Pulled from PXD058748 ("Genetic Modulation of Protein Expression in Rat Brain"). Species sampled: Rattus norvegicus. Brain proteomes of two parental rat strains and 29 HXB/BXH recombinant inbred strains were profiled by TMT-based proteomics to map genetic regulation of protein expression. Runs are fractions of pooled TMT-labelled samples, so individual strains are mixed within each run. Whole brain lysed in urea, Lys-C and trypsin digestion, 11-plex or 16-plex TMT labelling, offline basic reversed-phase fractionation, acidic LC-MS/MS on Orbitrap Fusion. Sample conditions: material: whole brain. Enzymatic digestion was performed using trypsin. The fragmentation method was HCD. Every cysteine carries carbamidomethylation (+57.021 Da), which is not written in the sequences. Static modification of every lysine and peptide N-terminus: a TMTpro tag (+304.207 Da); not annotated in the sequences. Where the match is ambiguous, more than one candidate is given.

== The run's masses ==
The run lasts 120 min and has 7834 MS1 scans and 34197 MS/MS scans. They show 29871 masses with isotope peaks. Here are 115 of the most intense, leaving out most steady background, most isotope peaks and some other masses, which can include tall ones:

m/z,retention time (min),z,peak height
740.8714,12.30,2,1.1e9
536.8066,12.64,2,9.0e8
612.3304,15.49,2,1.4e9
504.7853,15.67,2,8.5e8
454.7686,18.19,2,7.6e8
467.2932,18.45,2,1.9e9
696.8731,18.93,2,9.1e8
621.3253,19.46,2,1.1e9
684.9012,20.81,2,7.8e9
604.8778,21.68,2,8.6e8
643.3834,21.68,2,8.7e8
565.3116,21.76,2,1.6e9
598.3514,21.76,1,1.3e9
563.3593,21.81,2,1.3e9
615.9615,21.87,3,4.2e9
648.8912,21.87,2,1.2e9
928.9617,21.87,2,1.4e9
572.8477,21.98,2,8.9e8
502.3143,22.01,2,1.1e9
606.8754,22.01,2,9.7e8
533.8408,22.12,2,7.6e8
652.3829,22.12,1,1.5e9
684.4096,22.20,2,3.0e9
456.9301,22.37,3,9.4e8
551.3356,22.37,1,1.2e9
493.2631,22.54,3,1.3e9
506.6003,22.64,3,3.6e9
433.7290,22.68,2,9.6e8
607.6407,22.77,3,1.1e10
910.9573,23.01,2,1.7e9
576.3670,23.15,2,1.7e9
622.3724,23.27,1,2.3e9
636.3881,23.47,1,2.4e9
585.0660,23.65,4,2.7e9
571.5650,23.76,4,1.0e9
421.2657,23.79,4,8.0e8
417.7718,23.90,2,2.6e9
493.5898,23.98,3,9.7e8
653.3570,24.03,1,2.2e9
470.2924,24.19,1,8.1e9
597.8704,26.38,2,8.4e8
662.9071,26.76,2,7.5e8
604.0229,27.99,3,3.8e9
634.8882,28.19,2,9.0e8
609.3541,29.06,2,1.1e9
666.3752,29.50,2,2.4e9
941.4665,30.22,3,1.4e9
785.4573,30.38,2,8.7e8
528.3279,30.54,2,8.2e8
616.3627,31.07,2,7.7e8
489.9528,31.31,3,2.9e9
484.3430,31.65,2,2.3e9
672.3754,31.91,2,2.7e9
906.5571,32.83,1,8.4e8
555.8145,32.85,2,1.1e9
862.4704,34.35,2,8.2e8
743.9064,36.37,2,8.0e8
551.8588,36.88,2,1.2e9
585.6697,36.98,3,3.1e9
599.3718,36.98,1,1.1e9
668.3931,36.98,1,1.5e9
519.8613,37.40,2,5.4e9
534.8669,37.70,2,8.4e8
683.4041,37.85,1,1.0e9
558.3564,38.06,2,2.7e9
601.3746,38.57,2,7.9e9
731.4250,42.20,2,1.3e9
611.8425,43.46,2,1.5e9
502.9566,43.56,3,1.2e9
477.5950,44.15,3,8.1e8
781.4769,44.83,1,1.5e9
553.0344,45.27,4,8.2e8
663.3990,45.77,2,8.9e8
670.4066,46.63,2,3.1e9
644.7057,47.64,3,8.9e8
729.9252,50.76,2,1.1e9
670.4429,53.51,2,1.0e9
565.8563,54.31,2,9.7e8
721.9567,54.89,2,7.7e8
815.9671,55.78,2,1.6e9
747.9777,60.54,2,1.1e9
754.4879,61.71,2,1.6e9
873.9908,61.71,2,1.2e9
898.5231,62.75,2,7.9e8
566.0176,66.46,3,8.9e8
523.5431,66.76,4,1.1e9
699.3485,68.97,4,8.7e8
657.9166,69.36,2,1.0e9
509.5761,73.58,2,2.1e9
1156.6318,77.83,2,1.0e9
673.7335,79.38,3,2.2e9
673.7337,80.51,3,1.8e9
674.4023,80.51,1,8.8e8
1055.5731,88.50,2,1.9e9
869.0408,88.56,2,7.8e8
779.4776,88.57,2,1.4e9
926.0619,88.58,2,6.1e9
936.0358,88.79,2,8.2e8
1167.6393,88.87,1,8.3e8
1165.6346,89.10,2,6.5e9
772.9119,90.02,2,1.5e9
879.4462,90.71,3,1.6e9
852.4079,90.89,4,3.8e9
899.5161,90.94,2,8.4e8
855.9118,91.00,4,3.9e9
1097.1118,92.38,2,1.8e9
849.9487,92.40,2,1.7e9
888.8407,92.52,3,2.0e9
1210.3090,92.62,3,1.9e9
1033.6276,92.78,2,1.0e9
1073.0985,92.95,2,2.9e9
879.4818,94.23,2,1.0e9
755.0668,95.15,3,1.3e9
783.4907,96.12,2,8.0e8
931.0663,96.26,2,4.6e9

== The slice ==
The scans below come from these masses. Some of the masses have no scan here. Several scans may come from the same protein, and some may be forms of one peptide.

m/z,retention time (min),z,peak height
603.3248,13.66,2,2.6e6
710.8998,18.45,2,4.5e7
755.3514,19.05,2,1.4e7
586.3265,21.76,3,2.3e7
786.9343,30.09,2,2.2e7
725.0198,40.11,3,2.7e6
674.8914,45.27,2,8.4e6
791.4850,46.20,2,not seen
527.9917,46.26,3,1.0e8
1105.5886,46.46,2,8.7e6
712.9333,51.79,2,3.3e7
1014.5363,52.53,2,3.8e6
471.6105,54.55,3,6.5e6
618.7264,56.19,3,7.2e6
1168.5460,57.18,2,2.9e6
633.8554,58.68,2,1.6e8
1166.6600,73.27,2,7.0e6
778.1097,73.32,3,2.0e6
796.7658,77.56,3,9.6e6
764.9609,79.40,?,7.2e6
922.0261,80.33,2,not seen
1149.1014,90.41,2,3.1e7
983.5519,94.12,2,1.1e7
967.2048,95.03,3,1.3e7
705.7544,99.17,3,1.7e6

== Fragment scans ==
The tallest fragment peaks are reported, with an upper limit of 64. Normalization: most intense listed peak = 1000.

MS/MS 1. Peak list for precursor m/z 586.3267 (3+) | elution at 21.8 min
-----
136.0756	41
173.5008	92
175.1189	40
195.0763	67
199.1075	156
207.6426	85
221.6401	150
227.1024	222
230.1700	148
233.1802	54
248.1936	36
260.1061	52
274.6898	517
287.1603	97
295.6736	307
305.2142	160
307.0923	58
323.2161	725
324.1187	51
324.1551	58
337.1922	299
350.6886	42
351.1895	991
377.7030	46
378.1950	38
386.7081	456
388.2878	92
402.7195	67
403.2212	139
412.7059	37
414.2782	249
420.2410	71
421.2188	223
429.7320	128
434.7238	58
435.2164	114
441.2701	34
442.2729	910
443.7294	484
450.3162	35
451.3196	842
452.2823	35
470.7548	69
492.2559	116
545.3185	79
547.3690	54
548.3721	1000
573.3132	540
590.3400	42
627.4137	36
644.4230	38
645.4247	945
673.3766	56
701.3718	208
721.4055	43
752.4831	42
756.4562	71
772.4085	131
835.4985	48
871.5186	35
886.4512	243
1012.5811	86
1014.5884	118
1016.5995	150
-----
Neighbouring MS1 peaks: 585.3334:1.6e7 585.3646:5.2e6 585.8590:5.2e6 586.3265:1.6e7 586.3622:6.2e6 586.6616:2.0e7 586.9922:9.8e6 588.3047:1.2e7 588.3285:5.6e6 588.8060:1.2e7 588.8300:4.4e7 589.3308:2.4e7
Peak identities: 451.3196 = y1, 548.3721 = y2, 274.6898 = y2^2, 645.4247 = y3, 323.2161 = y3^2, 871.5186 = y5, 442.2729 = b1, 221.6401 = b1^2, 573.3132 = b2, 287.1603 = b2^2, 701.3718 = b3, 351.1895 = b3^2, 772.4085 = b4, 386.7081 = b4^2, 886.4512 = b5, 443.7294 = b5^2, 492.2559 = b6^2, 627.4137 = y3-H2O, 756.4562 = y4-H2O, 377.7030 = b4-H2O^2, 378.1950 = b4-NH3^2, 434.7238 = b5-H2O^2, 435.2164 = b5-NH3^2, 414.2782 = a1, 545.3185 = a2, 673.3766 = a3, 199.1075 = internal-PE-CO, 227.1024 = internal-PE, 260.1061 = internal-MQ, 324.1551 = internal-PEP, 305.2142 = intact tag
Interpretation: HMQANPEPPK (99%)

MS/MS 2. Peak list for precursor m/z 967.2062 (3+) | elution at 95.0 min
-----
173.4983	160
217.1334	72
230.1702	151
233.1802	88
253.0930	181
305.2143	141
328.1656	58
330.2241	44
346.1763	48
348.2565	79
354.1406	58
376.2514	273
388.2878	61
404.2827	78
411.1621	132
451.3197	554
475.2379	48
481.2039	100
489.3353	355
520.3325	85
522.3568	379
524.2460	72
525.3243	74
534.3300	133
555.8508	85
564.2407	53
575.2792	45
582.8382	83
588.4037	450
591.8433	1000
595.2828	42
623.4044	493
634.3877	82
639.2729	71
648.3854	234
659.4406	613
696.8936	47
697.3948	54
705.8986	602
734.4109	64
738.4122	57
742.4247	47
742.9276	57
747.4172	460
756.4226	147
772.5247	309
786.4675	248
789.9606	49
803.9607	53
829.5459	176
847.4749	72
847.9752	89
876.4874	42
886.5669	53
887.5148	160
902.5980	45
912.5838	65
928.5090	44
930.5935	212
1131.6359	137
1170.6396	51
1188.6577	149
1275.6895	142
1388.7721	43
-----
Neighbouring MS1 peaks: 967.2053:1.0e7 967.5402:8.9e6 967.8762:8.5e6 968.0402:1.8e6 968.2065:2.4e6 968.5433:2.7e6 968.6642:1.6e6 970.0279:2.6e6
Peak identities: 451.3197 = y1, 522.3568 = y2, 623.4044 = y3, 786.4675 = y4, 887.5148 = y5, 1131.6359 = y7, 1188.6577 = y8, 1275.6895 = y9, 1388.7721 = y10, 376.2514 = b1, 489.3353 = b2, 588.4037 = b3, 659.4406 = b4, 772.5247 = b5, 829.5459 = b6, 930.5935 = b7, 534.3300 = b8^2, 591.8433 = b9^2, 648.3854 = b10^2, 705.8986 = b11^2, 756.4226 = b12^2, 1170.6396 = y8-H2O, 912.5838 = b7-H2O, 525.3243 = b8-H2O^2, 582.8382 = b9-H2O^2, 696.8936 = b11-H2O^2, 747.4172 = b12-H2O^2, 803.9607 = b13-H2O^2, 847.4749 = b14-H2O^2, 348.2565 = a1, 902.5980 = a7, 253.0930 = internal-HD, 328.1656 = internal-PFT-H2O, 346.1763 = internal-PFT, 354.1406 = internal-THD, 411.1621 = internal-GTHD, 481.2039 = internal-HDLD, 305.2143 = intact tag, 697.3948 = b11-H2O^2 M+1, 847.9752 = b14-H2O^2 M+1
Interpretation: ALVAIGTHDLDTLSGPFTYTAK (99%)

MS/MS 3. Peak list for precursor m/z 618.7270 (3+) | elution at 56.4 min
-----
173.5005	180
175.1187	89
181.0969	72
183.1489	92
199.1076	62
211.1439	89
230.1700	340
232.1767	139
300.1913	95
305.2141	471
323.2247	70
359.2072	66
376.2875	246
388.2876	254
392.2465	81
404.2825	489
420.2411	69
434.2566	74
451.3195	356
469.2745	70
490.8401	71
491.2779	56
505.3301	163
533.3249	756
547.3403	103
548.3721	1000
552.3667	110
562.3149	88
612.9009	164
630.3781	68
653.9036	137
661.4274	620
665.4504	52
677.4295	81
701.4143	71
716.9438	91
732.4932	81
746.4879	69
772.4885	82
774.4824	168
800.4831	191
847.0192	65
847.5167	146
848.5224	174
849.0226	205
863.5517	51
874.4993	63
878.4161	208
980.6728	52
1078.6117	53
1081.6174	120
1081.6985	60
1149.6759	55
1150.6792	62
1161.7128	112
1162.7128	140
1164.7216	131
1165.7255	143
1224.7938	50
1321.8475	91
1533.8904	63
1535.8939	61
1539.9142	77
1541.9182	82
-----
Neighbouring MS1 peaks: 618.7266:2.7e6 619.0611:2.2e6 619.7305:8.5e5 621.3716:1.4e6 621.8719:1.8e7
Peak identities: 451.3195 = y1, 548.3721 = y2, 980.6728 = y3, 490.8401 = y3^2, 1224.7938 = y5, 612.9009 = y5^2, 1321.8475 = y6, 661.4274 = y6^2, 404.2825 = b1, 533.3249 = b2, 630.3781 = b3, 874.4993 = b5, 653.9036 = b6^2, 716.9438 = y7-H2O^2, 376.2875 = a1, 505.3301 = a2, 677.4295 = internal-PFK, 774.4824 = internal-PPFK, 305.2141 = intact tag
Interpretation: VEPPFKPK (99%)

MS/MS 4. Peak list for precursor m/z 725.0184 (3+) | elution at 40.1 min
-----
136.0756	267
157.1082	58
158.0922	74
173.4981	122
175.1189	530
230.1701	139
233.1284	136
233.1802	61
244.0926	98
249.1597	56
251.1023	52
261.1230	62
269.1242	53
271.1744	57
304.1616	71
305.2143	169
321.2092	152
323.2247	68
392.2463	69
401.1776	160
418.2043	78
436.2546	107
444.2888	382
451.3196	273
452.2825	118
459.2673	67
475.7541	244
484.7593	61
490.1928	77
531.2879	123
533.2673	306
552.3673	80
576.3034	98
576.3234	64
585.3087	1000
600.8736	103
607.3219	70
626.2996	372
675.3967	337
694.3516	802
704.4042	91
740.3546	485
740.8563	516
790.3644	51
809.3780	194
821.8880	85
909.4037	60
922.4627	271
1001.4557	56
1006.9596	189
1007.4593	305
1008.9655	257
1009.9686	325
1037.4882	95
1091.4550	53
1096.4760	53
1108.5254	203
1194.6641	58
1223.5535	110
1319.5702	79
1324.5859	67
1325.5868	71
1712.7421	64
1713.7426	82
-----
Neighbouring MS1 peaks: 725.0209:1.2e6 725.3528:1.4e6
Peak identities: 175.1189 = y1, 304.1616 = y2, 418.2043 = y3, 531.2879 = y4, 694.3516 = y5, 809.3780 = y6, 922.4627 = y7, 1037.4882 = y8, 1108.5254 = y9, 1223.5535 = y10, 1712.7421 = y14, 475.7541 = b5^2, 533.2673 = b6^2, 626.2996 = b8^2, 740.3546 = b10^2, 821.8880 = b11^2, 157.1082 = y1-H2O, 158.0922 = y1-NH3, 401.1776 = y3-NH3, 271.1744 = b2-NH3^2, 704.4042 = b3-NH3, 233.1284 = internal-PY-CO, 244.0926 = internal-NE, 261.1230 = internal-PY, 490.1928 = internal-PYND, 136.0756 = immonium Y, 305.2143 = intact tag, 740.8563 = b10^2 M+1, 1713.7426 = y14 M+1
Interpretation: RPYNDDADIDYINER (99%)

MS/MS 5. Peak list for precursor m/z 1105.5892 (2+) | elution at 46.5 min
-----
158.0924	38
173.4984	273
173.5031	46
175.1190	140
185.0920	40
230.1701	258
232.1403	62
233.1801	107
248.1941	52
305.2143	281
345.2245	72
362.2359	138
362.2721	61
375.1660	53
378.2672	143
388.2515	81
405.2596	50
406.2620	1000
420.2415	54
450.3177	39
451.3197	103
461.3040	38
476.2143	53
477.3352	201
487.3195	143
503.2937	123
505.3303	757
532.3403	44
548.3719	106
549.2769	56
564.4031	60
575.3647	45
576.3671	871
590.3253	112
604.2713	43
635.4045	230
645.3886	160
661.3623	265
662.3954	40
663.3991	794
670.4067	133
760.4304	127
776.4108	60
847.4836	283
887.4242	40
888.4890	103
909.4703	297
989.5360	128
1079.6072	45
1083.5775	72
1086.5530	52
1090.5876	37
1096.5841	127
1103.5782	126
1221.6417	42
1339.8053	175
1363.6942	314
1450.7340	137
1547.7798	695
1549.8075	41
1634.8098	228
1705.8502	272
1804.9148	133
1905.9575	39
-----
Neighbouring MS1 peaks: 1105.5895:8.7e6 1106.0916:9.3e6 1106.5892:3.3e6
Peak identities: 175.1190 = y1, 232.1403 = y2, 345.2245 = y3, 503.2937 = y5, 590.3253 = y6, 661.3623 = y7, 760.4304 = y8, 888.4890 = y9, 989.5360 = y10, 1103.5782 = y11, 1363.6942 = y13, 1547.7798 = y15, 1634.8098 = y16, 1705.8502 = y17, 1804.9148 = y18, 406.2620 = b1, 505.3303 = b2, 576.3671 = b3, 663.3991 = b4, 847.4836 = b6, 1221.6417 = b9, 1549.8075 = b12, 158.0924 = y1-NH3, 1086.5530 = y11-NH3, 487.3195 = b2-H2O, 645.3886 = b4-H2O, 378.2672 = a1, 477.3352 = a2, 548.3719 = a3, 635.4045 = a4, 1096.5841 = prec-H2O^2, 185.0920 = internal-SP, 375.1660 = internal-PYN, 476.2143 = internal-PYNT, 604.2713 = internal-PYNTQ, 305.2143 = intact tag
Interpretation: TVASPSPYNTQVASGTLGR (99%)

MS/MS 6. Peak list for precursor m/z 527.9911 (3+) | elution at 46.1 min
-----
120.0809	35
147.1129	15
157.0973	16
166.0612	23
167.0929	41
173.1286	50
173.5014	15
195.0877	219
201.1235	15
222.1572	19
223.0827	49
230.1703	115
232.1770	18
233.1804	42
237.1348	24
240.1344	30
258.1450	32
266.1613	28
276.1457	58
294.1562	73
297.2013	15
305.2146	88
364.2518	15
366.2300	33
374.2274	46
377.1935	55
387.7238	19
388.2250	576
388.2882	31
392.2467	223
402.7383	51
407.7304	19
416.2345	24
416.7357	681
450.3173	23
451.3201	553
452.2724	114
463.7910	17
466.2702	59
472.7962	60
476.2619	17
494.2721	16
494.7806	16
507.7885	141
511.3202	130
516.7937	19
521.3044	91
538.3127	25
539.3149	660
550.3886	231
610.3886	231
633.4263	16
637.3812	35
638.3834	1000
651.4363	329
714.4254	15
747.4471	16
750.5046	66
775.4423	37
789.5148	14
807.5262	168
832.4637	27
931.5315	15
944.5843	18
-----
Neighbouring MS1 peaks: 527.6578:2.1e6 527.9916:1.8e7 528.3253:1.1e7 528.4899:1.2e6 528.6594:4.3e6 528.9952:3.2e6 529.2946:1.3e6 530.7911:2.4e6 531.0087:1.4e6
Peak identities: 451.3201 = y1, 550.3886 = y2, 651.4363 = y3, 750.5046 = y4, 807.5262 = y5, 944.5843 = y6, 472.7962 = y6^2, 392.2467 = b1, 539.3149 = b2, 638.3834 = b3, 775.4423 = b4, 388.2250 = b4^2, 832.4637 = b5, 416.7357 = b5^2, 931.5315 = b6, 466.2702 = b6^2, 516.7937 = b7^2, 633.4263 = y3-H2O, 789.5148 = y5-H2O, 463.7910 = y6-H2O^2, 521.3044 = b2-H2O, 407.7304 = b5-H2O^2, 507.7885 = b7-H2O^2, 364.2518 = a1, 511.3202 = a2, 610.3886 = a3, 747.4471 = a4, 157.0973 = internal-GV, 167.0929 = internal-HG-CO, 173.1286 = internal-VT-CO, 195.0877 = internal-HG, 201.1235 = internal-VT, 237.1348 = internal-VH, 240.1344 = internal-GVT-H2O, 258.1450 = internal-GVT, 294.1562 = internal-VHG, 120.0809 = immonium F, 305.2146 = intact tag
Interpretation: SFVHGVTVK (99%)

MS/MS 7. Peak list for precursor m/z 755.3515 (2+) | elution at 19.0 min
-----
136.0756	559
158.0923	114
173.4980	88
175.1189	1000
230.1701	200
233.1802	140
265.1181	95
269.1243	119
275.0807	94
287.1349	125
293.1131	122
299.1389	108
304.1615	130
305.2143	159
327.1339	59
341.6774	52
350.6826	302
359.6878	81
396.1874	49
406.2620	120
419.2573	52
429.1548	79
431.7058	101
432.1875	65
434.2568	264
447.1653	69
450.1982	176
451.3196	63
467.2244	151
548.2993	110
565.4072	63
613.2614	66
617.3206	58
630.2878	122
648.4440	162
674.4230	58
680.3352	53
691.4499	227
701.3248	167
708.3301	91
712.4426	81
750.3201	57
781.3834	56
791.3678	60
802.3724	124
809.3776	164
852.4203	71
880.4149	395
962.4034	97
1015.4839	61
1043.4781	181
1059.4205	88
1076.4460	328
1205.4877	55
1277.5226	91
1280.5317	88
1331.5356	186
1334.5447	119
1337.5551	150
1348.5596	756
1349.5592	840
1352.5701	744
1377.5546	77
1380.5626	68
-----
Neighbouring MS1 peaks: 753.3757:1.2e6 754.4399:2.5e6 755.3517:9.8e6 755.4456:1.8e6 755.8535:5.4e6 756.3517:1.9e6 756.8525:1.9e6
Peak identities: 175.1189 = y1, 304.1615 = y2, 467.2244 = y3, 630.2878 = y4, 701.3248 = y5, 802.3724 = y6, 962.4034 = y7, 1076.4460 = y8, 434.2568 = b1, 548.2993 = b2, 708.3301 = b3, 809.3776 = b4, 880.4149 = b5, 1043.4781 = b6, 158.0923 = y1-NH3, 287.1349 = y2-NH3, 450.1982 = y3-NH3, 613.2614 = y4-NH3, 1059.4205 = y8-NH3, 791.3678 = b4-H2O, 406.2620 = a1, 680.3352 = a3, 781.3834 = a4, 852.4203 = a5, 1015.4839 = a6, 265.1181 = internal-YE-CO, 275.0807 = internal-NC, 293.1131 = internal-YE, 299.1389 = internal-YY-CO, 327.1339 = internal-YY, 447.1653 = internal-NCTA, 136.0756 = immonium Y, 305.2143 = intact tag
Interpretation: ENCTAYYER (99%)

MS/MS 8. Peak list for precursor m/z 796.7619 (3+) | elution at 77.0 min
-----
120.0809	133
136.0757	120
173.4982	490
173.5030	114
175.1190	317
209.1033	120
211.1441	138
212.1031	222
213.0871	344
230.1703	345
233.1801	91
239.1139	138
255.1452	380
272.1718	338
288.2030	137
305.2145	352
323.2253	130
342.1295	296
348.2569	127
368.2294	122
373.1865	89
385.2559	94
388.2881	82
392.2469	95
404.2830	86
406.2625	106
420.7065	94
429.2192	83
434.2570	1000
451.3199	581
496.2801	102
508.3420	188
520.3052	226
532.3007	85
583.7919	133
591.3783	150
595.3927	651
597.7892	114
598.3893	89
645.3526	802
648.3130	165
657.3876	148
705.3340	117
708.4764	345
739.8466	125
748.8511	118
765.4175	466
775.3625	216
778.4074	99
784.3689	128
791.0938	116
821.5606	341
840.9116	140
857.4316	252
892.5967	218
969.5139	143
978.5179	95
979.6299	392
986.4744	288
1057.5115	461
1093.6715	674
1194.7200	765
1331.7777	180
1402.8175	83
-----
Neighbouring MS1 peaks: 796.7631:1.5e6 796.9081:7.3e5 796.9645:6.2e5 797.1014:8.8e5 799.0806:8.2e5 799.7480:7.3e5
Peak identities: 175.1190 = y1, 272.1718 = y2, 385.2559 = y3, 595.3927 = y5, 708.4764 = y6, 821.5606 = y7, 892.5967 = y8, 979.6299 = y9, 1093.6715 = y10, 1194.7200 = y11, 1331.7777 = y12, 1402.8175 = y13, 434.2570 = b1, 645.3526 = b3, 857.4316 = b5, 986.4744 = b6, 1057.5115 = b7, 597.7892 = b8^2, 648.3130 = b9^2, 705.3340 = b10^2, 748.8511 = b11^2, 784.3689 = b12^2, 840.9116 = b13^2, 255.1452 = y2-NH3, 368.2294 = y3-NH3, 657.3876 = y12-H2O^2, 969.5139 = y18-NH3^2, 739.8466 = b11-H2O^2, 775.3625 = b12-H2O^2, 406.2625 = a1, 791.0938 = prec-NH3^3, 209.1033 = internal-AH, 211.1441 = internal-LP, 212.1031 = internal-PN, 213.0871 = internal-PD, 239.1139 = internal-HT, 342.1295 = internal-PDE, 305.2145 = intact tag
Interpretation: EPNPDEAHTNSAILPLLPR (99%)

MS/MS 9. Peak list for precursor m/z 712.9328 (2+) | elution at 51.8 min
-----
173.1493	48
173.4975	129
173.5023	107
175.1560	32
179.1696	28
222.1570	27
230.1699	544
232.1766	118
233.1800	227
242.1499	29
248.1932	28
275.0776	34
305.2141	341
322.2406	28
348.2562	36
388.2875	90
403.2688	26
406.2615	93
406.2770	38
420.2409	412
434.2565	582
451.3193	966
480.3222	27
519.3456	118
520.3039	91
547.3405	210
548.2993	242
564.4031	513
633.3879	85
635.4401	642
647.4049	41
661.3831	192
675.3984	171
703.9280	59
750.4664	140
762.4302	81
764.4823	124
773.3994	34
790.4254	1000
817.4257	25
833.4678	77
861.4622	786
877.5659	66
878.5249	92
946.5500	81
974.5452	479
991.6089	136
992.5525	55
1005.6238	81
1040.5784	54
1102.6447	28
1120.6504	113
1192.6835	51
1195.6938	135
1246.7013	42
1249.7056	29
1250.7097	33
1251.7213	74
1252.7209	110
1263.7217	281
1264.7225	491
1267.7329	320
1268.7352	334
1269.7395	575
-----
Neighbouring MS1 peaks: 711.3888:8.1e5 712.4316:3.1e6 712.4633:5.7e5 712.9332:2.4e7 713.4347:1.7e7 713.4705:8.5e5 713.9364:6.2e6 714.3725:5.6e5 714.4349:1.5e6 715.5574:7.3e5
Peak identities: 451.3193 = y1, 564.4031 = y2, 635.4401 = y3, 750.4664 = y4, 878.5249 = y5, 991.6089 = y6, 434.2565 = b1, 547.3405 = b2, 675.3984 = b3, 790.4254 = b4, 861.4622 = b5, 974.5452 = b6, 773.3994 = b4-NH3, 406.2615 = a1, 519.3456 = a2, 647.4049 = a3, 762.4302 = a4, 833.4678 = a5, 946.5500 = a6, 703.9280 = prec-H2O^2, 242.1499 = internal-LQ, 305.2141 = intact tag
Interpretation: ELQDALK (99%)

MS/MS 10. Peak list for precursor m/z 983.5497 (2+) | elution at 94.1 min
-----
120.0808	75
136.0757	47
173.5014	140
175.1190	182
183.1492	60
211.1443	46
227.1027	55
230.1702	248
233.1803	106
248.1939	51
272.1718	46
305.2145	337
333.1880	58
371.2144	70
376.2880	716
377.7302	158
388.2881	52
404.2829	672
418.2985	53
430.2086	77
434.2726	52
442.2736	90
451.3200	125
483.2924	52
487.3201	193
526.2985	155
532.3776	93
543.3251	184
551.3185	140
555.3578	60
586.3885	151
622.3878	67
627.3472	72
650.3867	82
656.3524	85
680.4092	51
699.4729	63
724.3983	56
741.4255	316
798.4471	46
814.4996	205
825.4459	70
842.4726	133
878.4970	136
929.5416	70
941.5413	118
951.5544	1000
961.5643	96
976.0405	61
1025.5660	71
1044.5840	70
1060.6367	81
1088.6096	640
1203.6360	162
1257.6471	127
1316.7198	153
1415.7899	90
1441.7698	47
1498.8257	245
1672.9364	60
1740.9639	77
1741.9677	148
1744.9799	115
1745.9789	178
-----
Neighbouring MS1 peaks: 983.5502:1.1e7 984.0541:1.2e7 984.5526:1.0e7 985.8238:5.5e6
Peak identities: 175.1190 = y1, 333.1880 = y3, 543.3251 = y5, 741.4255 = y7, 371.2144 = y7^2, 842.4726 = y8, 941.5413 = y9, 1088.6096 = y10, 1203.6360 = y11, 1316.7198 = y12, 1415.7899 = y13, 404.2829 = b1, 551.3185 = b2, 650.3867 = b3, 878.4970 = b5, 1025.5660 = b6, 526.2985 = y5-NH3, 627.3472 = y6-NH3, 724.3983 = y7-NH3, 825.4459 = y8-NH3, 1498.8257 = y14-CH4SO, 487.3201 = b2-CH4SO, 586.3885 = b3-CH4SO, 699.4729 = b4-CH4SO, 814.4996 = b5-CH4SO, 961.5643 = b6-CH4SO, 1060.6367 = b7-CH4SO, 1672.9364 = b13-H2O, 376.2880 = a1, 622.3878 = a3, 951.5544 = prec-CH4SO^2, 183.1492 = internal-PL-CO, 211.1443 = internal-PL, 120.0808 = immonium F, 305.2145 = intact tag
Interpretation: VM[+15.9949]VLDFVTPTPLGTR (99%)

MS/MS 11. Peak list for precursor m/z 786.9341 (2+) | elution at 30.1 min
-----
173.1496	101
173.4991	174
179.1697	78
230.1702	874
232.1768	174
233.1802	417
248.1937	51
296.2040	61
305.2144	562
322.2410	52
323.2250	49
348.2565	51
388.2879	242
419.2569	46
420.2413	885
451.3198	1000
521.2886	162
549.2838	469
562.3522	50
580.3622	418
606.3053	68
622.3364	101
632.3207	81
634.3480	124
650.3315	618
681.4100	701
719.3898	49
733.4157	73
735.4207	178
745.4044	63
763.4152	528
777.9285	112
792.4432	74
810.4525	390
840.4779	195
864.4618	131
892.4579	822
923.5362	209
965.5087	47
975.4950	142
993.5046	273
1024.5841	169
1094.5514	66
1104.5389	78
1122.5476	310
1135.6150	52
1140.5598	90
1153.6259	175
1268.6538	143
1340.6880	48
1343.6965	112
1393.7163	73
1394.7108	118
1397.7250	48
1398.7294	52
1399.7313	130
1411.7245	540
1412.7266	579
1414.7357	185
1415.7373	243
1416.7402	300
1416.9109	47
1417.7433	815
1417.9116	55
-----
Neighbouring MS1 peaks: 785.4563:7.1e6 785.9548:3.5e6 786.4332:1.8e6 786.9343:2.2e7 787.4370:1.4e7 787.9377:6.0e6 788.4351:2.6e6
Peak identities: 451.3198 = y1, 580.3622 = y2, 681.4100 = y3, 810.4525 = y4, 923.5362 = y5, 1024.5841 = y6, 1153.6259 = y7, 420.2413 = b1, 549.2838 = b2, 650.3315 = b3, 763.4152 = b4, 892.4579 = b5, 993.5046 = b6, 1122.5476 = b7, 562.3522 = y2-H2O, 792.4432 = y4-H2O, 1135.6150 = y7-H2O, 632.3207 = b3-H2O, 745.4044 = b4-H2O, 975.4950 = b6-H2O, 1104.5389 = b7-H2O, 521.2886 = a2, 622.3364 = a3, 735.4207 = a4, 864.4618 = a5, 965.5087 = a6, 1094.5514 = a7, 777.9285 = prec-H2O^2, 305.2144 = intact tag
Interpretation: DETLETEK (99%)

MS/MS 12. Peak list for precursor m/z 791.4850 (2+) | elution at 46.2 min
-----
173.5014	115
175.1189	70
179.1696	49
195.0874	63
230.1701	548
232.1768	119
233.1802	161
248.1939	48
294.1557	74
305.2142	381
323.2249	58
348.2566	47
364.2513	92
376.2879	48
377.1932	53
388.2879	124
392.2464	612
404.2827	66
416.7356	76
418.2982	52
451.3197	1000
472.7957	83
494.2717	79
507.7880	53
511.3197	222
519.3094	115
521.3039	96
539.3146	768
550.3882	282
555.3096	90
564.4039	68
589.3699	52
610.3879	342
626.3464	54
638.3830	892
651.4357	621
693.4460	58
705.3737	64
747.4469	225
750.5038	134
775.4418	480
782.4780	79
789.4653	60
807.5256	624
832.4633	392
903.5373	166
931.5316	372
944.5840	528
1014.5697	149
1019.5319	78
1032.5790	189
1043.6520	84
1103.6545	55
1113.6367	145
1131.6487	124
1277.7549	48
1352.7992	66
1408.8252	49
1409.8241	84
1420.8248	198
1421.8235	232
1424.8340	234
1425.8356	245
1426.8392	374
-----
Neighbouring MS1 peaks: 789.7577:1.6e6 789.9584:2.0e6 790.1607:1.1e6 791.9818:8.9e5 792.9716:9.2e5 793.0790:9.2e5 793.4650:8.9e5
The same neutral mass as scan 6, in a different charge state and at about the same time. The peaks in common include that scan's b6, y1, y2, y3, y4, y5, y6 and y6^2.
Peak identities: 451.3197 = y1, 550.3882 = y2, 651.4357 = y3, 750.5038 = y4, 807.5256 = y5, 944.5840 = y6, 472.7957 = y6^2, 1043.6520 = y7, 392.2464 = b1, 539.3146 = b2, 638.3830 = b3, 775.4418 = b4, 832.4633 = b5, 416.7356 = b5^2, 931.5316 = b6, 1032.5790 = b7, 1131.6487 = b8, 521.3039 = b2-H2O, 1014.5697 = b7-H2O, 507.7880 = b7-H2O^2, 1113.6367 = b8-H2O, 364.2513 = a1, 511.3197 = a2, 610.3879 = a3, 747.4469 = a4, 903.5373 = a6, 1103.6545 = a8, 782.4780 = prec-H2O^2, 195.0874 = internal-HG, 294.1557 = internal-VHG, 305.2142 = intact tag
Interpretation: SFVHGVTVK (99%)

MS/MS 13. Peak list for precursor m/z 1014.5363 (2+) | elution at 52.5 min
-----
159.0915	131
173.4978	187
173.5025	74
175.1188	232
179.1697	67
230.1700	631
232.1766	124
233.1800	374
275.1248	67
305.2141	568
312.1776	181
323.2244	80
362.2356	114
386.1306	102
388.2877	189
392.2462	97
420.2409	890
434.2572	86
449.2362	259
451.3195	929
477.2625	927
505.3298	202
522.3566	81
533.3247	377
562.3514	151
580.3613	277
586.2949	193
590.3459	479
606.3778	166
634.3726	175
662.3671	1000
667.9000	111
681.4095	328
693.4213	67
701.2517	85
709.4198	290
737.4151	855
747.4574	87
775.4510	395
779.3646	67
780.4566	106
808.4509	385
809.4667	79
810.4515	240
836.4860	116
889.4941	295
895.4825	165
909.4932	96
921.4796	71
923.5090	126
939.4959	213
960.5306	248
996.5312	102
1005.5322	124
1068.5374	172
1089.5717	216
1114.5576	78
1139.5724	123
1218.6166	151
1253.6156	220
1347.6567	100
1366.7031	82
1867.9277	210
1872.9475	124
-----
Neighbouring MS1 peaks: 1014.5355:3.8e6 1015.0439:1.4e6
Peak identities: 451.3195 = y1, 580.3613 = y2, 681.4095 = y3, 810.4515 = y4, 939.4959 = y5, 1068.5374 = y6, 1139.5724 = y7, 1253.6156 = y8, 1366.7031 = y9, 420.2409 = b1, 533.3247 = b2, 662.3671 = b3, 775.4510 = b4, 889.4941 = b5, 960.5306 = b6, 1089.5717 = b7, 1218.6166 = b8, 1347.6567 = b9, 562.3514 = y2-H2O, 921.4796 = y5-H2O, 392.2462 = a1, 505.3298 = a2, 634.3726 = a3, 747.4574 = a4, 1005.5322 = prec-H2O^2, 305.2141 = intact tag
Interpretation: DLEINAEEETEK (99%)

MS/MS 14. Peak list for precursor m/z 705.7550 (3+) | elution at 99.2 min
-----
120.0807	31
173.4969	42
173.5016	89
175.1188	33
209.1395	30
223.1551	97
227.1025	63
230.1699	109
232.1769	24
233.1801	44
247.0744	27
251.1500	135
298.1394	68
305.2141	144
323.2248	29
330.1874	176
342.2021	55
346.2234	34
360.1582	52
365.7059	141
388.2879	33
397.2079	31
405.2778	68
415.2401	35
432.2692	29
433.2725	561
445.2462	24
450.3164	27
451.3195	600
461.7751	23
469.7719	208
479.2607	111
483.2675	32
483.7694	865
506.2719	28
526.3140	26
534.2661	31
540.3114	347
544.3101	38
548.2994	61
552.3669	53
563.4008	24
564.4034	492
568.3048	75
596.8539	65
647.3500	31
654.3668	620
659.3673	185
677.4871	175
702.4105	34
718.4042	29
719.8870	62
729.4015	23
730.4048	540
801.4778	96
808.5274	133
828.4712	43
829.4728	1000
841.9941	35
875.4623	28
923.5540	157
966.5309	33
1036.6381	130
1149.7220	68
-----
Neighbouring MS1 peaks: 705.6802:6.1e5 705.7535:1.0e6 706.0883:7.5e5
Peak identities: 451.3195 = y1, 564.4034 = y2, 677.4871 = y3, 808.5274 = y4, 923.5540 = y5, 1036.6381 = y6, 1149.7220 = y7, 841.9941 = y12^2, 433.2725 = b1, 659.3673 = b3, 730.4048 = b4, 829.4728 = b5, 966.5309 = b6, 483.7694 = b6^2, 540.3114 = b7^2, 596.8539 = b8^2, 654.3668 = b9^2, 719.8870 = b10^2, 405.2778 = a1, 702.4105 = a4, 801.4778 = a5, 223.1551 = internal-HL-CO, 227.1025 = internal-PE, 247.0744 = internal-DM, 251.1500 = internal-HL, 298.1394 = internal-PEA, 342.2021 = internal-LLD, 360.1582 = internal-LDM, 397.2079 = internal-PEAV, 479.2607 = internal-HLLD, 534.2661 = internal-PEAVH, 647.3500 = internal-PEAVHL, 305.2141 = intact tag
Interpretation: QPEAVHLLDMILK (99%)

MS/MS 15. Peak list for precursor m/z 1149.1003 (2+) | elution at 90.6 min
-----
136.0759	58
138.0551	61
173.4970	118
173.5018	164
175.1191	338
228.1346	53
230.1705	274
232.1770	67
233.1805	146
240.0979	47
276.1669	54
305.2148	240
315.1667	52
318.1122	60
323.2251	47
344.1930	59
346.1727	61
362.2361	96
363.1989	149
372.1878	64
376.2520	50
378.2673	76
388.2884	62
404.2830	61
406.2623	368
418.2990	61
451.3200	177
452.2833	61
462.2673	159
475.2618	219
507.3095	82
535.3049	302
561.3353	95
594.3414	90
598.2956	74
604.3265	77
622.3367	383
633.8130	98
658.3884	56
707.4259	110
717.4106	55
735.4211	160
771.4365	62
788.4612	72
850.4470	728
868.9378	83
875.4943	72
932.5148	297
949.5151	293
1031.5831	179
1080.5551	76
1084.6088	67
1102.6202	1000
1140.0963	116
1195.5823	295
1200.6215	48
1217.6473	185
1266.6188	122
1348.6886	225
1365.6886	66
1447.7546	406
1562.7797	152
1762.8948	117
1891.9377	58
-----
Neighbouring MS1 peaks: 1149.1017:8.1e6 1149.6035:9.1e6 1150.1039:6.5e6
Peak identities: 175.1191 = y1, 276.1669 = y2, 363.1989 = y3, 462.2673 = y4, 561.3353 = y5, 788.4612 = y7, 875.4943 = y8, 932.5148 = y9, 1031.5831 = y10, 1102.6202 = y11, 1217.6473 = y12, 1348.6886 = y13, 1447.7546 = y14, 1562.7797 = y15, 1762.8948 = y17, 1891.9377 = y18, 406.2623 = b1, 535.3049 = b2, 622.3367 = b3, 735.4211 = b4, 850.4470 = b5, 949.5151 = b6, 1080.5551 = b7, 1195.5823 = b8, 1266.6188 = b9, 1365.6886 = b10, 346.1727 = y3-NH3, 771.4365 = y7-NH3, 1084.6088 = y11-H2O, 1200.6215 = y12-NH3, 604.3265 = b3-H2O, 717.4106 = b4-H2O, 378.2673 = a1, 507.3095 = a2, 594.3414 = a3, 707.4259 = a4, 1140.0963 = prec-H2O^2, 228.1346 = internal-NI, 315.1667 = internal-SNI, 318.1122 = internal-MDA, 372.1878 = internal-GSNI, 305.2148 = intact tag
Interpretation: TESIDVMDAVGSNIVVSTR (99%)

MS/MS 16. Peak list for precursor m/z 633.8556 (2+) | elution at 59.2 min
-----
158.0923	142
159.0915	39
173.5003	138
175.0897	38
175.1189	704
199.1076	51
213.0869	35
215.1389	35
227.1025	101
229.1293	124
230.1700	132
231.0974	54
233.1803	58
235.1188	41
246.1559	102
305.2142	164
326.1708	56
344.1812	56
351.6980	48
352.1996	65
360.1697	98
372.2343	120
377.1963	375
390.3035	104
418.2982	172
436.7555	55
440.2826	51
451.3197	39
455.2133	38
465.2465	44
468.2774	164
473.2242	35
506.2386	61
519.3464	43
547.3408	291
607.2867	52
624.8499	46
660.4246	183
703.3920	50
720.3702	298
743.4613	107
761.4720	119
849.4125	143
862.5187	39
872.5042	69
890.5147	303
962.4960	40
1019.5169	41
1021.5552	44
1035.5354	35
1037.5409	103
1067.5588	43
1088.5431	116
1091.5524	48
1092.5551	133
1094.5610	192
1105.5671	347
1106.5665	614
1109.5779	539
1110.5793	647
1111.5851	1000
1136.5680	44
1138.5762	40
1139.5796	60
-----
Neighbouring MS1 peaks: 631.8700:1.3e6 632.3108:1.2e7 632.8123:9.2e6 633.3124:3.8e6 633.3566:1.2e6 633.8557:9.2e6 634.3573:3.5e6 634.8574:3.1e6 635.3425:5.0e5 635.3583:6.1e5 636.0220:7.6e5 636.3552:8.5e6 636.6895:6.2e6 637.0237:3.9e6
Peak identities: 175.1189 = y1, 246.1559 = y2, 377.1963 = y3, 506.2386 = y4, 607.2867 = y5, 720.3702 = y6, 849.4125 = y7, 418.2982 = b1, 547.3408 = b2, 660.4246 = b3, 761.4720 = b4, 890.5147 = b5, 1021.5552 = b6, 158.0923 = y1-NH3, 229.1293 = y2-NH3, 360.1697 = y3-NH3, 743.4613 = b4-H2O, 872.5042 = b5-H2O, 390.3035 = a1, 519.3464 = a2, 862.5187 = a5, 624.8499 = prec-H2O^2, 326.1708 = internal-ELT-H2O, 344.1812 = internal-ELT, 473.2242 = internal-ELTE, 305.2142 = intact tag
Interpretation: LELTEMAR (99%)

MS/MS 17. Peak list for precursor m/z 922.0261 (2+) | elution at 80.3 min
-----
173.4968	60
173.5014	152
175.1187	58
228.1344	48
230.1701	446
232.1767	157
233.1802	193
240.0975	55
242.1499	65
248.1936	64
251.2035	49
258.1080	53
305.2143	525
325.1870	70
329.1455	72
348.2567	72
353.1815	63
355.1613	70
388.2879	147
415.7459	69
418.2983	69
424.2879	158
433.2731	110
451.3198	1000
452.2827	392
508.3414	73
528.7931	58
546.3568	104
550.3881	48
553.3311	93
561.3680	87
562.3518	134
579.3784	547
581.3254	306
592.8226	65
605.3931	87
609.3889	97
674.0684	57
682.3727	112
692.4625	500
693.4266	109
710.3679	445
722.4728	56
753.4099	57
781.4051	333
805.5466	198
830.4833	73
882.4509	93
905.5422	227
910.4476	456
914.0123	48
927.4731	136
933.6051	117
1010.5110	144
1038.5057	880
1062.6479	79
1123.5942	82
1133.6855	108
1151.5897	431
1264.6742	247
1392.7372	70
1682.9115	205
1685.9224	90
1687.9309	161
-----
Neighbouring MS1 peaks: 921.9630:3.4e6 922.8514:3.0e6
Peak identities: 451.3198 = y1, 579.3784 = y2, 692.4625 = y3, 805.5466 = y4, 933.6051 = y5, 1062.6479 = y6, 1133.6855 = y7, 452.2827 = b1, 581.3254 = b2, 710.3679 = b3, 781.4051 = b4, 910.4476 = b5, 1038.5057 = b6, 1151.5897 = b7, 1264.6742 = b8, 1392.7372 = b9, 561.3680 = y2-H2O, 562.3518 = y2-NH3, 424.2879 = a1, 553.3311 = a2, 682.3727 = a3, 753.4099 = a4, 882.4509 = a5, 1010.5110 = a6, 1123.5942 = a7, 240.0975 = internal-EQ-H2O, 242.1499 = internal-QI, 258.1080 = internal-EQ, 329.1455 = internal-AEQ, 305.2143 = intact tag
Interpretation: FEEAEQIIQK (99%)

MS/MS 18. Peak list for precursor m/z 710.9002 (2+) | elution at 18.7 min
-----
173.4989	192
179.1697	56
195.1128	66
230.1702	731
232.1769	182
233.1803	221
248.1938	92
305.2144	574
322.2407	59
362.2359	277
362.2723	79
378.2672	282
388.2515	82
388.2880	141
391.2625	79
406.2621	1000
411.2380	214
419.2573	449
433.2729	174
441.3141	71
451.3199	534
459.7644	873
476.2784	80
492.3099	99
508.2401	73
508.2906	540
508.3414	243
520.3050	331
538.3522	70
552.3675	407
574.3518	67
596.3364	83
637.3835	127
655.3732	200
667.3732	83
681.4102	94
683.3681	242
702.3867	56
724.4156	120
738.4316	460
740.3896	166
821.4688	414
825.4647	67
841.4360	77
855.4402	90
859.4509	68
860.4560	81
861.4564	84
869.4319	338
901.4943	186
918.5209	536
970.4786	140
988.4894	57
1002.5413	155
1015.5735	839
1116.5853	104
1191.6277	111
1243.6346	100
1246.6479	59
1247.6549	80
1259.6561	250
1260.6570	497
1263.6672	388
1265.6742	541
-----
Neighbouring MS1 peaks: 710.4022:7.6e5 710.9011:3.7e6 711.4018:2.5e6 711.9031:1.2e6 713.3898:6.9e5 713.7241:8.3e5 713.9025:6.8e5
Peak identities: 451.3199 = y1, 552.3675 = y2, 681.4102 = y3, 738.4316 = y4, 901.4943 = y5, 1002.5413 = y6, 419.2573 = b1, 520.3050 = b2, 683.3681 = b3, 740.3896 = b4, 869.4319 = b5, 970.4786 = b6, 391.2625 = a1, 492.3099 = a2, 655.3732 = a3, 841.4360 = a5, 702.3867 = prec-NH3^2, 305.2144 = intact tag
Interpretation: NTYGETK (99%)

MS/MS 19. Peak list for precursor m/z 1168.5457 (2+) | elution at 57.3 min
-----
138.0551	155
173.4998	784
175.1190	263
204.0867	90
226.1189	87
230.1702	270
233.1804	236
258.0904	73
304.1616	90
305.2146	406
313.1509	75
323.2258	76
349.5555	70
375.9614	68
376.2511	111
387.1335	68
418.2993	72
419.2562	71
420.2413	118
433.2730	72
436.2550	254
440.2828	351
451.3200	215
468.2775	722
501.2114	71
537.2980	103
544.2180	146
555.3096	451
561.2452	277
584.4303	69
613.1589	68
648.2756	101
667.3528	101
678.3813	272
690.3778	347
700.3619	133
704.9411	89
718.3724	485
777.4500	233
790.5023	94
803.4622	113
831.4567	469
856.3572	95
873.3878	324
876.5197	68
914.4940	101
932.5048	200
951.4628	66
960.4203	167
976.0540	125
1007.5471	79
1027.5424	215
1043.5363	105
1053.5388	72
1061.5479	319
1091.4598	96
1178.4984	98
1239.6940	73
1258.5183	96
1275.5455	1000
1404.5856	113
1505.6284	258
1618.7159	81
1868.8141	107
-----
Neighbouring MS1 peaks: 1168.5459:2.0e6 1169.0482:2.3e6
Peak identities: 175.1190 = y1, 304.1616 = y2, 561.2452 = y4, 648.2756 = y5, 873.3878 = y7, 960.4203 = y8, 1091.4598 = y9, 1178.4984 = y10, 1275.5455 = y11, 1404.5856 = y12, 1505.6284 = y13, 1618.7159 = y14, 1868.8141 = y16, 468.2775 = b1, 555.3096 = b2, 718.3724 = b3, 831.4567 = b4, 932.5048 = b5, 1061.5479 = b6, 544.2180 = y4-NH3, 856.3572 = y7-NH3, 1258.5183 = y11-NH3, 537.2980 = b2-H2O, 700.3619 = b3-H2O, 914.4940 = b5-H2O, 1043.5363 = b6-H2O, 440.2828 = a1, 690.3778 = a3, 803.4622 = a4, 226.1189 = internal-PQ, 258.0904 = internal-PC, 313.1509 = internal-SPQ, 387.1335 = internal-PCE, 305.2146 = intact tag
Interpretation: YSYLTEPSMSPQSPCER (99%)

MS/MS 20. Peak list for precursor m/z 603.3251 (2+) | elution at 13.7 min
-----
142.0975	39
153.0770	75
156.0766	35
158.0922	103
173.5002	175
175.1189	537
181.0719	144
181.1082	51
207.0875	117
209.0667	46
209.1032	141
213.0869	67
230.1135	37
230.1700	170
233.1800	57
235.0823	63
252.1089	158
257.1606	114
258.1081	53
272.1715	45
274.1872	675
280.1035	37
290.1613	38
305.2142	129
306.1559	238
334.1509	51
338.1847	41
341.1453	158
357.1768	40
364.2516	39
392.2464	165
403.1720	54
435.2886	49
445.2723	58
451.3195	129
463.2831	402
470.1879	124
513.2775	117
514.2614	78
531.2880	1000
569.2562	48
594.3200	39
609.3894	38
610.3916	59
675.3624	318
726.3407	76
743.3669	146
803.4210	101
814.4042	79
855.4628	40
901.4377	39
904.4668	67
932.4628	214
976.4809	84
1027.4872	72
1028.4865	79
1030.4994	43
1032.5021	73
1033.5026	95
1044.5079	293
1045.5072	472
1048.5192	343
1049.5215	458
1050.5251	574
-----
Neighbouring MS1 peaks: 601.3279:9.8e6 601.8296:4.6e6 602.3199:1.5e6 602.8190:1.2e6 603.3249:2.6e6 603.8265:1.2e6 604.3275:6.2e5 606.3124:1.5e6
Peak identities: 175.1189 = y1, 274.1872 = y2, 531.2880 = y4, 743.3669 = y6, 814.4042 = y7, 392.2464 = b1, 463.2831 = b2, 675.3624 = b4, 803.4210 = b5, 932.4628 = b6, 158.0922 = y1-NH3, 257.1606 = y2-NH3, 513.2775 = y4-H2O, 514.2614 = y4-NH3, 726.3407 = y6-NH3, 445.2723 = b2-H2O, 364.2516 = a1, 435.2886 = a2, 904.4668 = a6, 594.3200 = prec-H2O^2, 213.0869 = internal-PD, 230.1135 = internal-QE-CO, 258.1081 = internal-QE, 341.1453 = internal-PDQ, 357.1768 = internal-QEV, 470.1879 = internal-PDQE, 569.2562 = internal-PDQEV, 305.2142 = intact tag
Interpretation: SAPDQEVR (99%)

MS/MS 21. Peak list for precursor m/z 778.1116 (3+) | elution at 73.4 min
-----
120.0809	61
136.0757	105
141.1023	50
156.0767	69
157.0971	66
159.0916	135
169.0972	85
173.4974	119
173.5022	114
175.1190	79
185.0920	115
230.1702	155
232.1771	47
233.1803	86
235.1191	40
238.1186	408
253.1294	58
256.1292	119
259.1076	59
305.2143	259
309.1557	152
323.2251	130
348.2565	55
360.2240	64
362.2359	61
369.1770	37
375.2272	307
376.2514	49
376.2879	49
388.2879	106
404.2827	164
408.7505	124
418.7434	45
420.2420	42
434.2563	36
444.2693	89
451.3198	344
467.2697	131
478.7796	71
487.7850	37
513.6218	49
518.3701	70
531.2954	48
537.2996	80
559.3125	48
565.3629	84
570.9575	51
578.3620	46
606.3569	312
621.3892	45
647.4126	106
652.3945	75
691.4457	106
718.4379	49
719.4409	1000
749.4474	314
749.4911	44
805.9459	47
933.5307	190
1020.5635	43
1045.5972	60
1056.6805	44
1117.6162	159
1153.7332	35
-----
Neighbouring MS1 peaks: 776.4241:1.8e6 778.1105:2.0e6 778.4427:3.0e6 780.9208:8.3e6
Peak identities: 451.3198 = y1, 565.3629 = y2, 652.3945 = y3, 749.4474 = y4, 375.2272 = y4^2, 418.7434 = y5^2, 933.5307 = y6, 467.2697 = y6^2, 1020.5635 = y7, 1117.6162 = y8, 559.3125 = y8^2, 362.2359 = b1, 606.3569 = b3, 719.4409 = b4, 1045.5972 = b8, 578.3620 = a3, 691.4457 = a4, 141.1023 = internal-PA-CO, 157.0971 = internal-PS-CO, 169.0972 = internal-PA, 185.0920 = internal-PS, 238.1186 = internal-PAS-H2O, 256.1292 = internal-PAS, 369.1770 = internal-PSPS, 120.0809 = immonium F, 305.2143 = intact tag
Interpretation: GPFLPASAVAPSPSPSNK (99%)

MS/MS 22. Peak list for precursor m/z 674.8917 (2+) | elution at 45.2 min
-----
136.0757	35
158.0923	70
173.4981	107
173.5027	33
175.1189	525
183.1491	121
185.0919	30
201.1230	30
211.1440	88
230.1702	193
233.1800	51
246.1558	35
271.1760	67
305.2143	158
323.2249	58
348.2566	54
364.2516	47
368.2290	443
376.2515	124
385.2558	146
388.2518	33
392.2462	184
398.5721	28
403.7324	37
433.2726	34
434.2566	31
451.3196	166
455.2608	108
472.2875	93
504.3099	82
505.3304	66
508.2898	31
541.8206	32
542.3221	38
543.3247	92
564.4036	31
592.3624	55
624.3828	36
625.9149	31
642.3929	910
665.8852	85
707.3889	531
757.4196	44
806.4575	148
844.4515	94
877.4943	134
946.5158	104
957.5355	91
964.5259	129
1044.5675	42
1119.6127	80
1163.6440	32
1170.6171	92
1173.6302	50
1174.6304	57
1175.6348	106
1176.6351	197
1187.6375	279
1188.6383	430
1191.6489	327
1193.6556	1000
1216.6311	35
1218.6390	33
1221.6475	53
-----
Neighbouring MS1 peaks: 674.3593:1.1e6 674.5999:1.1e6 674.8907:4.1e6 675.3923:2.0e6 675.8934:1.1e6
Peak identities: 175.1189 = y1, 385.2558 = y3, 472.2875 = y4, 543.3247 = y5, 642.3929 = y6, 757.4196 = y7, 844.4515 = y8, 957.5355 = y9, 392.2462 = b1, 505.3304 = b2, 592.3624 = b3, 707.3889 = b4, 806.4575 = b5, 877.4943 = b6, 964.5259 = b7, 158.0923 = y1-NH3, 271.1760 = y2-NH3, 368.2290 = y3-NH3, 455.2608 = y4-NH3, 624.3828 = y6-H2O, 946.5158 = b7-H2O, 364.2516 = a1, 665.8852 = prec-H2O^2, 183.1491 = internal-PI-CO, 185.0919 = internal-SP, 201.1230 = internal-IS, 211.1440 = internal-PI, 305.2143 = intact tag
Interpretation: SISDVASPIR (99%)

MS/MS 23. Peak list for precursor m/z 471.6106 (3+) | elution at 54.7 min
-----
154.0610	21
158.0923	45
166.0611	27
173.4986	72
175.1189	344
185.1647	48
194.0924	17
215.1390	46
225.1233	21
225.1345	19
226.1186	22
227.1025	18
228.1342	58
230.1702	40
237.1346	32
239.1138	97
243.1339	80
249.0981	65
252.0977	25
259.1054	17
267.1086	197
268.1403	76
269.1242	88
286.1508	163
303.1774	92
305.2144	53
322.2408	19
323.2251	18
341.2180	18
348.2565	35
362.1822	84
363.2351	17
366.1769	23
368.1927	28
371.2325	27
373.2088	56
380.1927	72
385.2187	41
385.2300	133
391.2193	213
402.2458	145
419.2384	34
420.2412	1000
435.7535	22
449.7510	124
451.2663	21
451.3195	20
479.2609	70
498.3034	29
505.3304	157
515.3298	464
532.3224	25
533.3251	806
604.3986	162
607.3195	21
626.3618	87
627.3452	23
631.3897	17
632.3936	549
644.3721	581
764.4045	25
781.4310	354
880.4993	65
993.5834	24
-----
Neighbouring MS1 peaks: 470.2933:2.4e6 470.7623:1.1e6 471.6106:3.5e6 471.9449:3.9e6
Peak identities: 175.1189 = y1, 303.1774 = y2, 402.2458 = y3, 515.3298 = y4, 644.3721 = y5, 781.4310 = y6, 391.2193 = y6^2, 880.4993 = y7, 993.5834 = y8, 420.2412 = b1, 533.3251 = b2, 632.3936 = b3, 385.2300 = b4^2, 449.7510 = b5^2, 158.0923 = y1-NH3, 286.1508 = y2-NH3, 385.2187 = y3-NH3, 498.3034 = y4-NH3, 626.3618 = y5-H2O, 627.3452 = y5-NH3, 764.4045 = y6-NH3, 505.3304 = a2, 604.3986 = a3, 215.1390 = internal-EL-CO, 225.1233 = internal-EL-H2O, 228.1342 = internal-VQ, 237.1346 = internal-VH, 239.1138 = internal-HE-CO, 243.1339 = internal-EL, 249.0981 = internal-HE-H2O, 267.1086 = internal-HE, 341.2180 = internal-LVQ, 362.1822 = internal-HEL-H2O, 366.1769 = internal-VHE, 380.1927 = internal-HEL, 479.2609 = internal-LVHE, 305.2144 = intact tag
Interpretation: DLVHELVQR (99%)

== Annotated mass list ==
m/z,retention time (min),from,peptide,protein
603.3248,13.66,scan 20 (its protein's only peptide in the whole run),SAPDQEVR,Arl3 (rests on one peptide)
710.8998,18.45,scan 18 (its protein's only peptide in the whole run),NTYGETK,Astn2 (rests on one peptide)
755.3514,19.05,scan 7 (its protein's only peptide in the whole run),ENCTAYYER,Comtd1 (rests on one peptide)
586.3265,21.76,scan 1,HMQANPEPPK,Rsu1
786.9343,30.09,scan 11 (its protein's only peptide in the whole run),DETLETEK,Actr1a (rests on one peptide)
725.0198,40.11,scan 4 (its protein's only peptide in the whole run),RPYNDDADIDYINER,Syf2 (rests on one peptide)
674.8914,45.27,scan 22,SISDVASPIR,Ank3
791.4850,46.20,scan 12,SFVHGVTVK,Gabrb2 (or a close relative)
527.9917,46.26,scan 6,SFVHGVTVK,Gabrb2 (or a close relative)
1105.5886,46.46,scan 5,TVASPSPYNTQVASGTLGR,Ank3
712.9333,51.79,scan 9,ELQDALK,Tbrg4
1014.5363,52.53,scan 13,DLEINAEEETEK,Ank3
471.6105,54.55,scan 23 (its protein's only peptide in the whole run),DLVHELVQR,Tnfaip8l3 (rests on one peptide)
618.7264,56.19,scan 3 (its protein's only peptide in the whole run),VEPPFKPK,Prkcd (rests on one peptide)
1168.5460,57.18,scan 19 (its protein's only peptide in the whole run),YSYLTEPSMSPQSPCER,Ank3 (rests on one peptide)
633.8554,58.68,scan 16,LELTEMAR,Calb1
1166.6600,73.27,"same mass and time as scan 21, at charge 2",GPFLPASAVAPSPSPSNK,Tbrg4
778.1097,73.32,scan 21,GPFLPASAVAPSPSPSNK,Tbrg4
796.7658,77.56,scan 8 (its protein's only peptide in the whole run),EPNPDEAHTNSAILPLLPR,Il1rapl1 (rests on one peptide)
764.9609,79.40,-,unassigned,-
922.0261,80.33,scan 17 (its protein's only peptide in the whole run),FEEAEQIIQK,Slc22a4 (rests on one peptide)
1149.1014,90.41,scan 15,TESIDVMDAVGSNIVVSTR,Ndufs1
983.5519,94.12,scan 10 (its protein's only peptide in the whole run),VM[+15.9949]VLDFVTPTPLGTR,Txnrd1 (rests on one peptide)
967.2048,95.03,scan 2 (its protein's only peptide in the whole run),ALVAIGTHDLDTLSGPFTYTAK,Farsb (rests on one peptide)
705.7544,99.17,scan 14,QPEAVHLLDMILK,Nup205

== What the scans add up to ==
- Scans 5, 13 and 22: 3 peptides of Ankyrin-3 (Ank3, O70511). These scans cover residues 13-24, 1562-1571 and 1582-1600 of its 2622 residues.
- Scans 9 and 21: 2 peptides of FAST kinase domain-containing protein 4 (Tbrg4, Q5M9G9). These scans cover residues 468-485 and 493-499 of its 629 residues.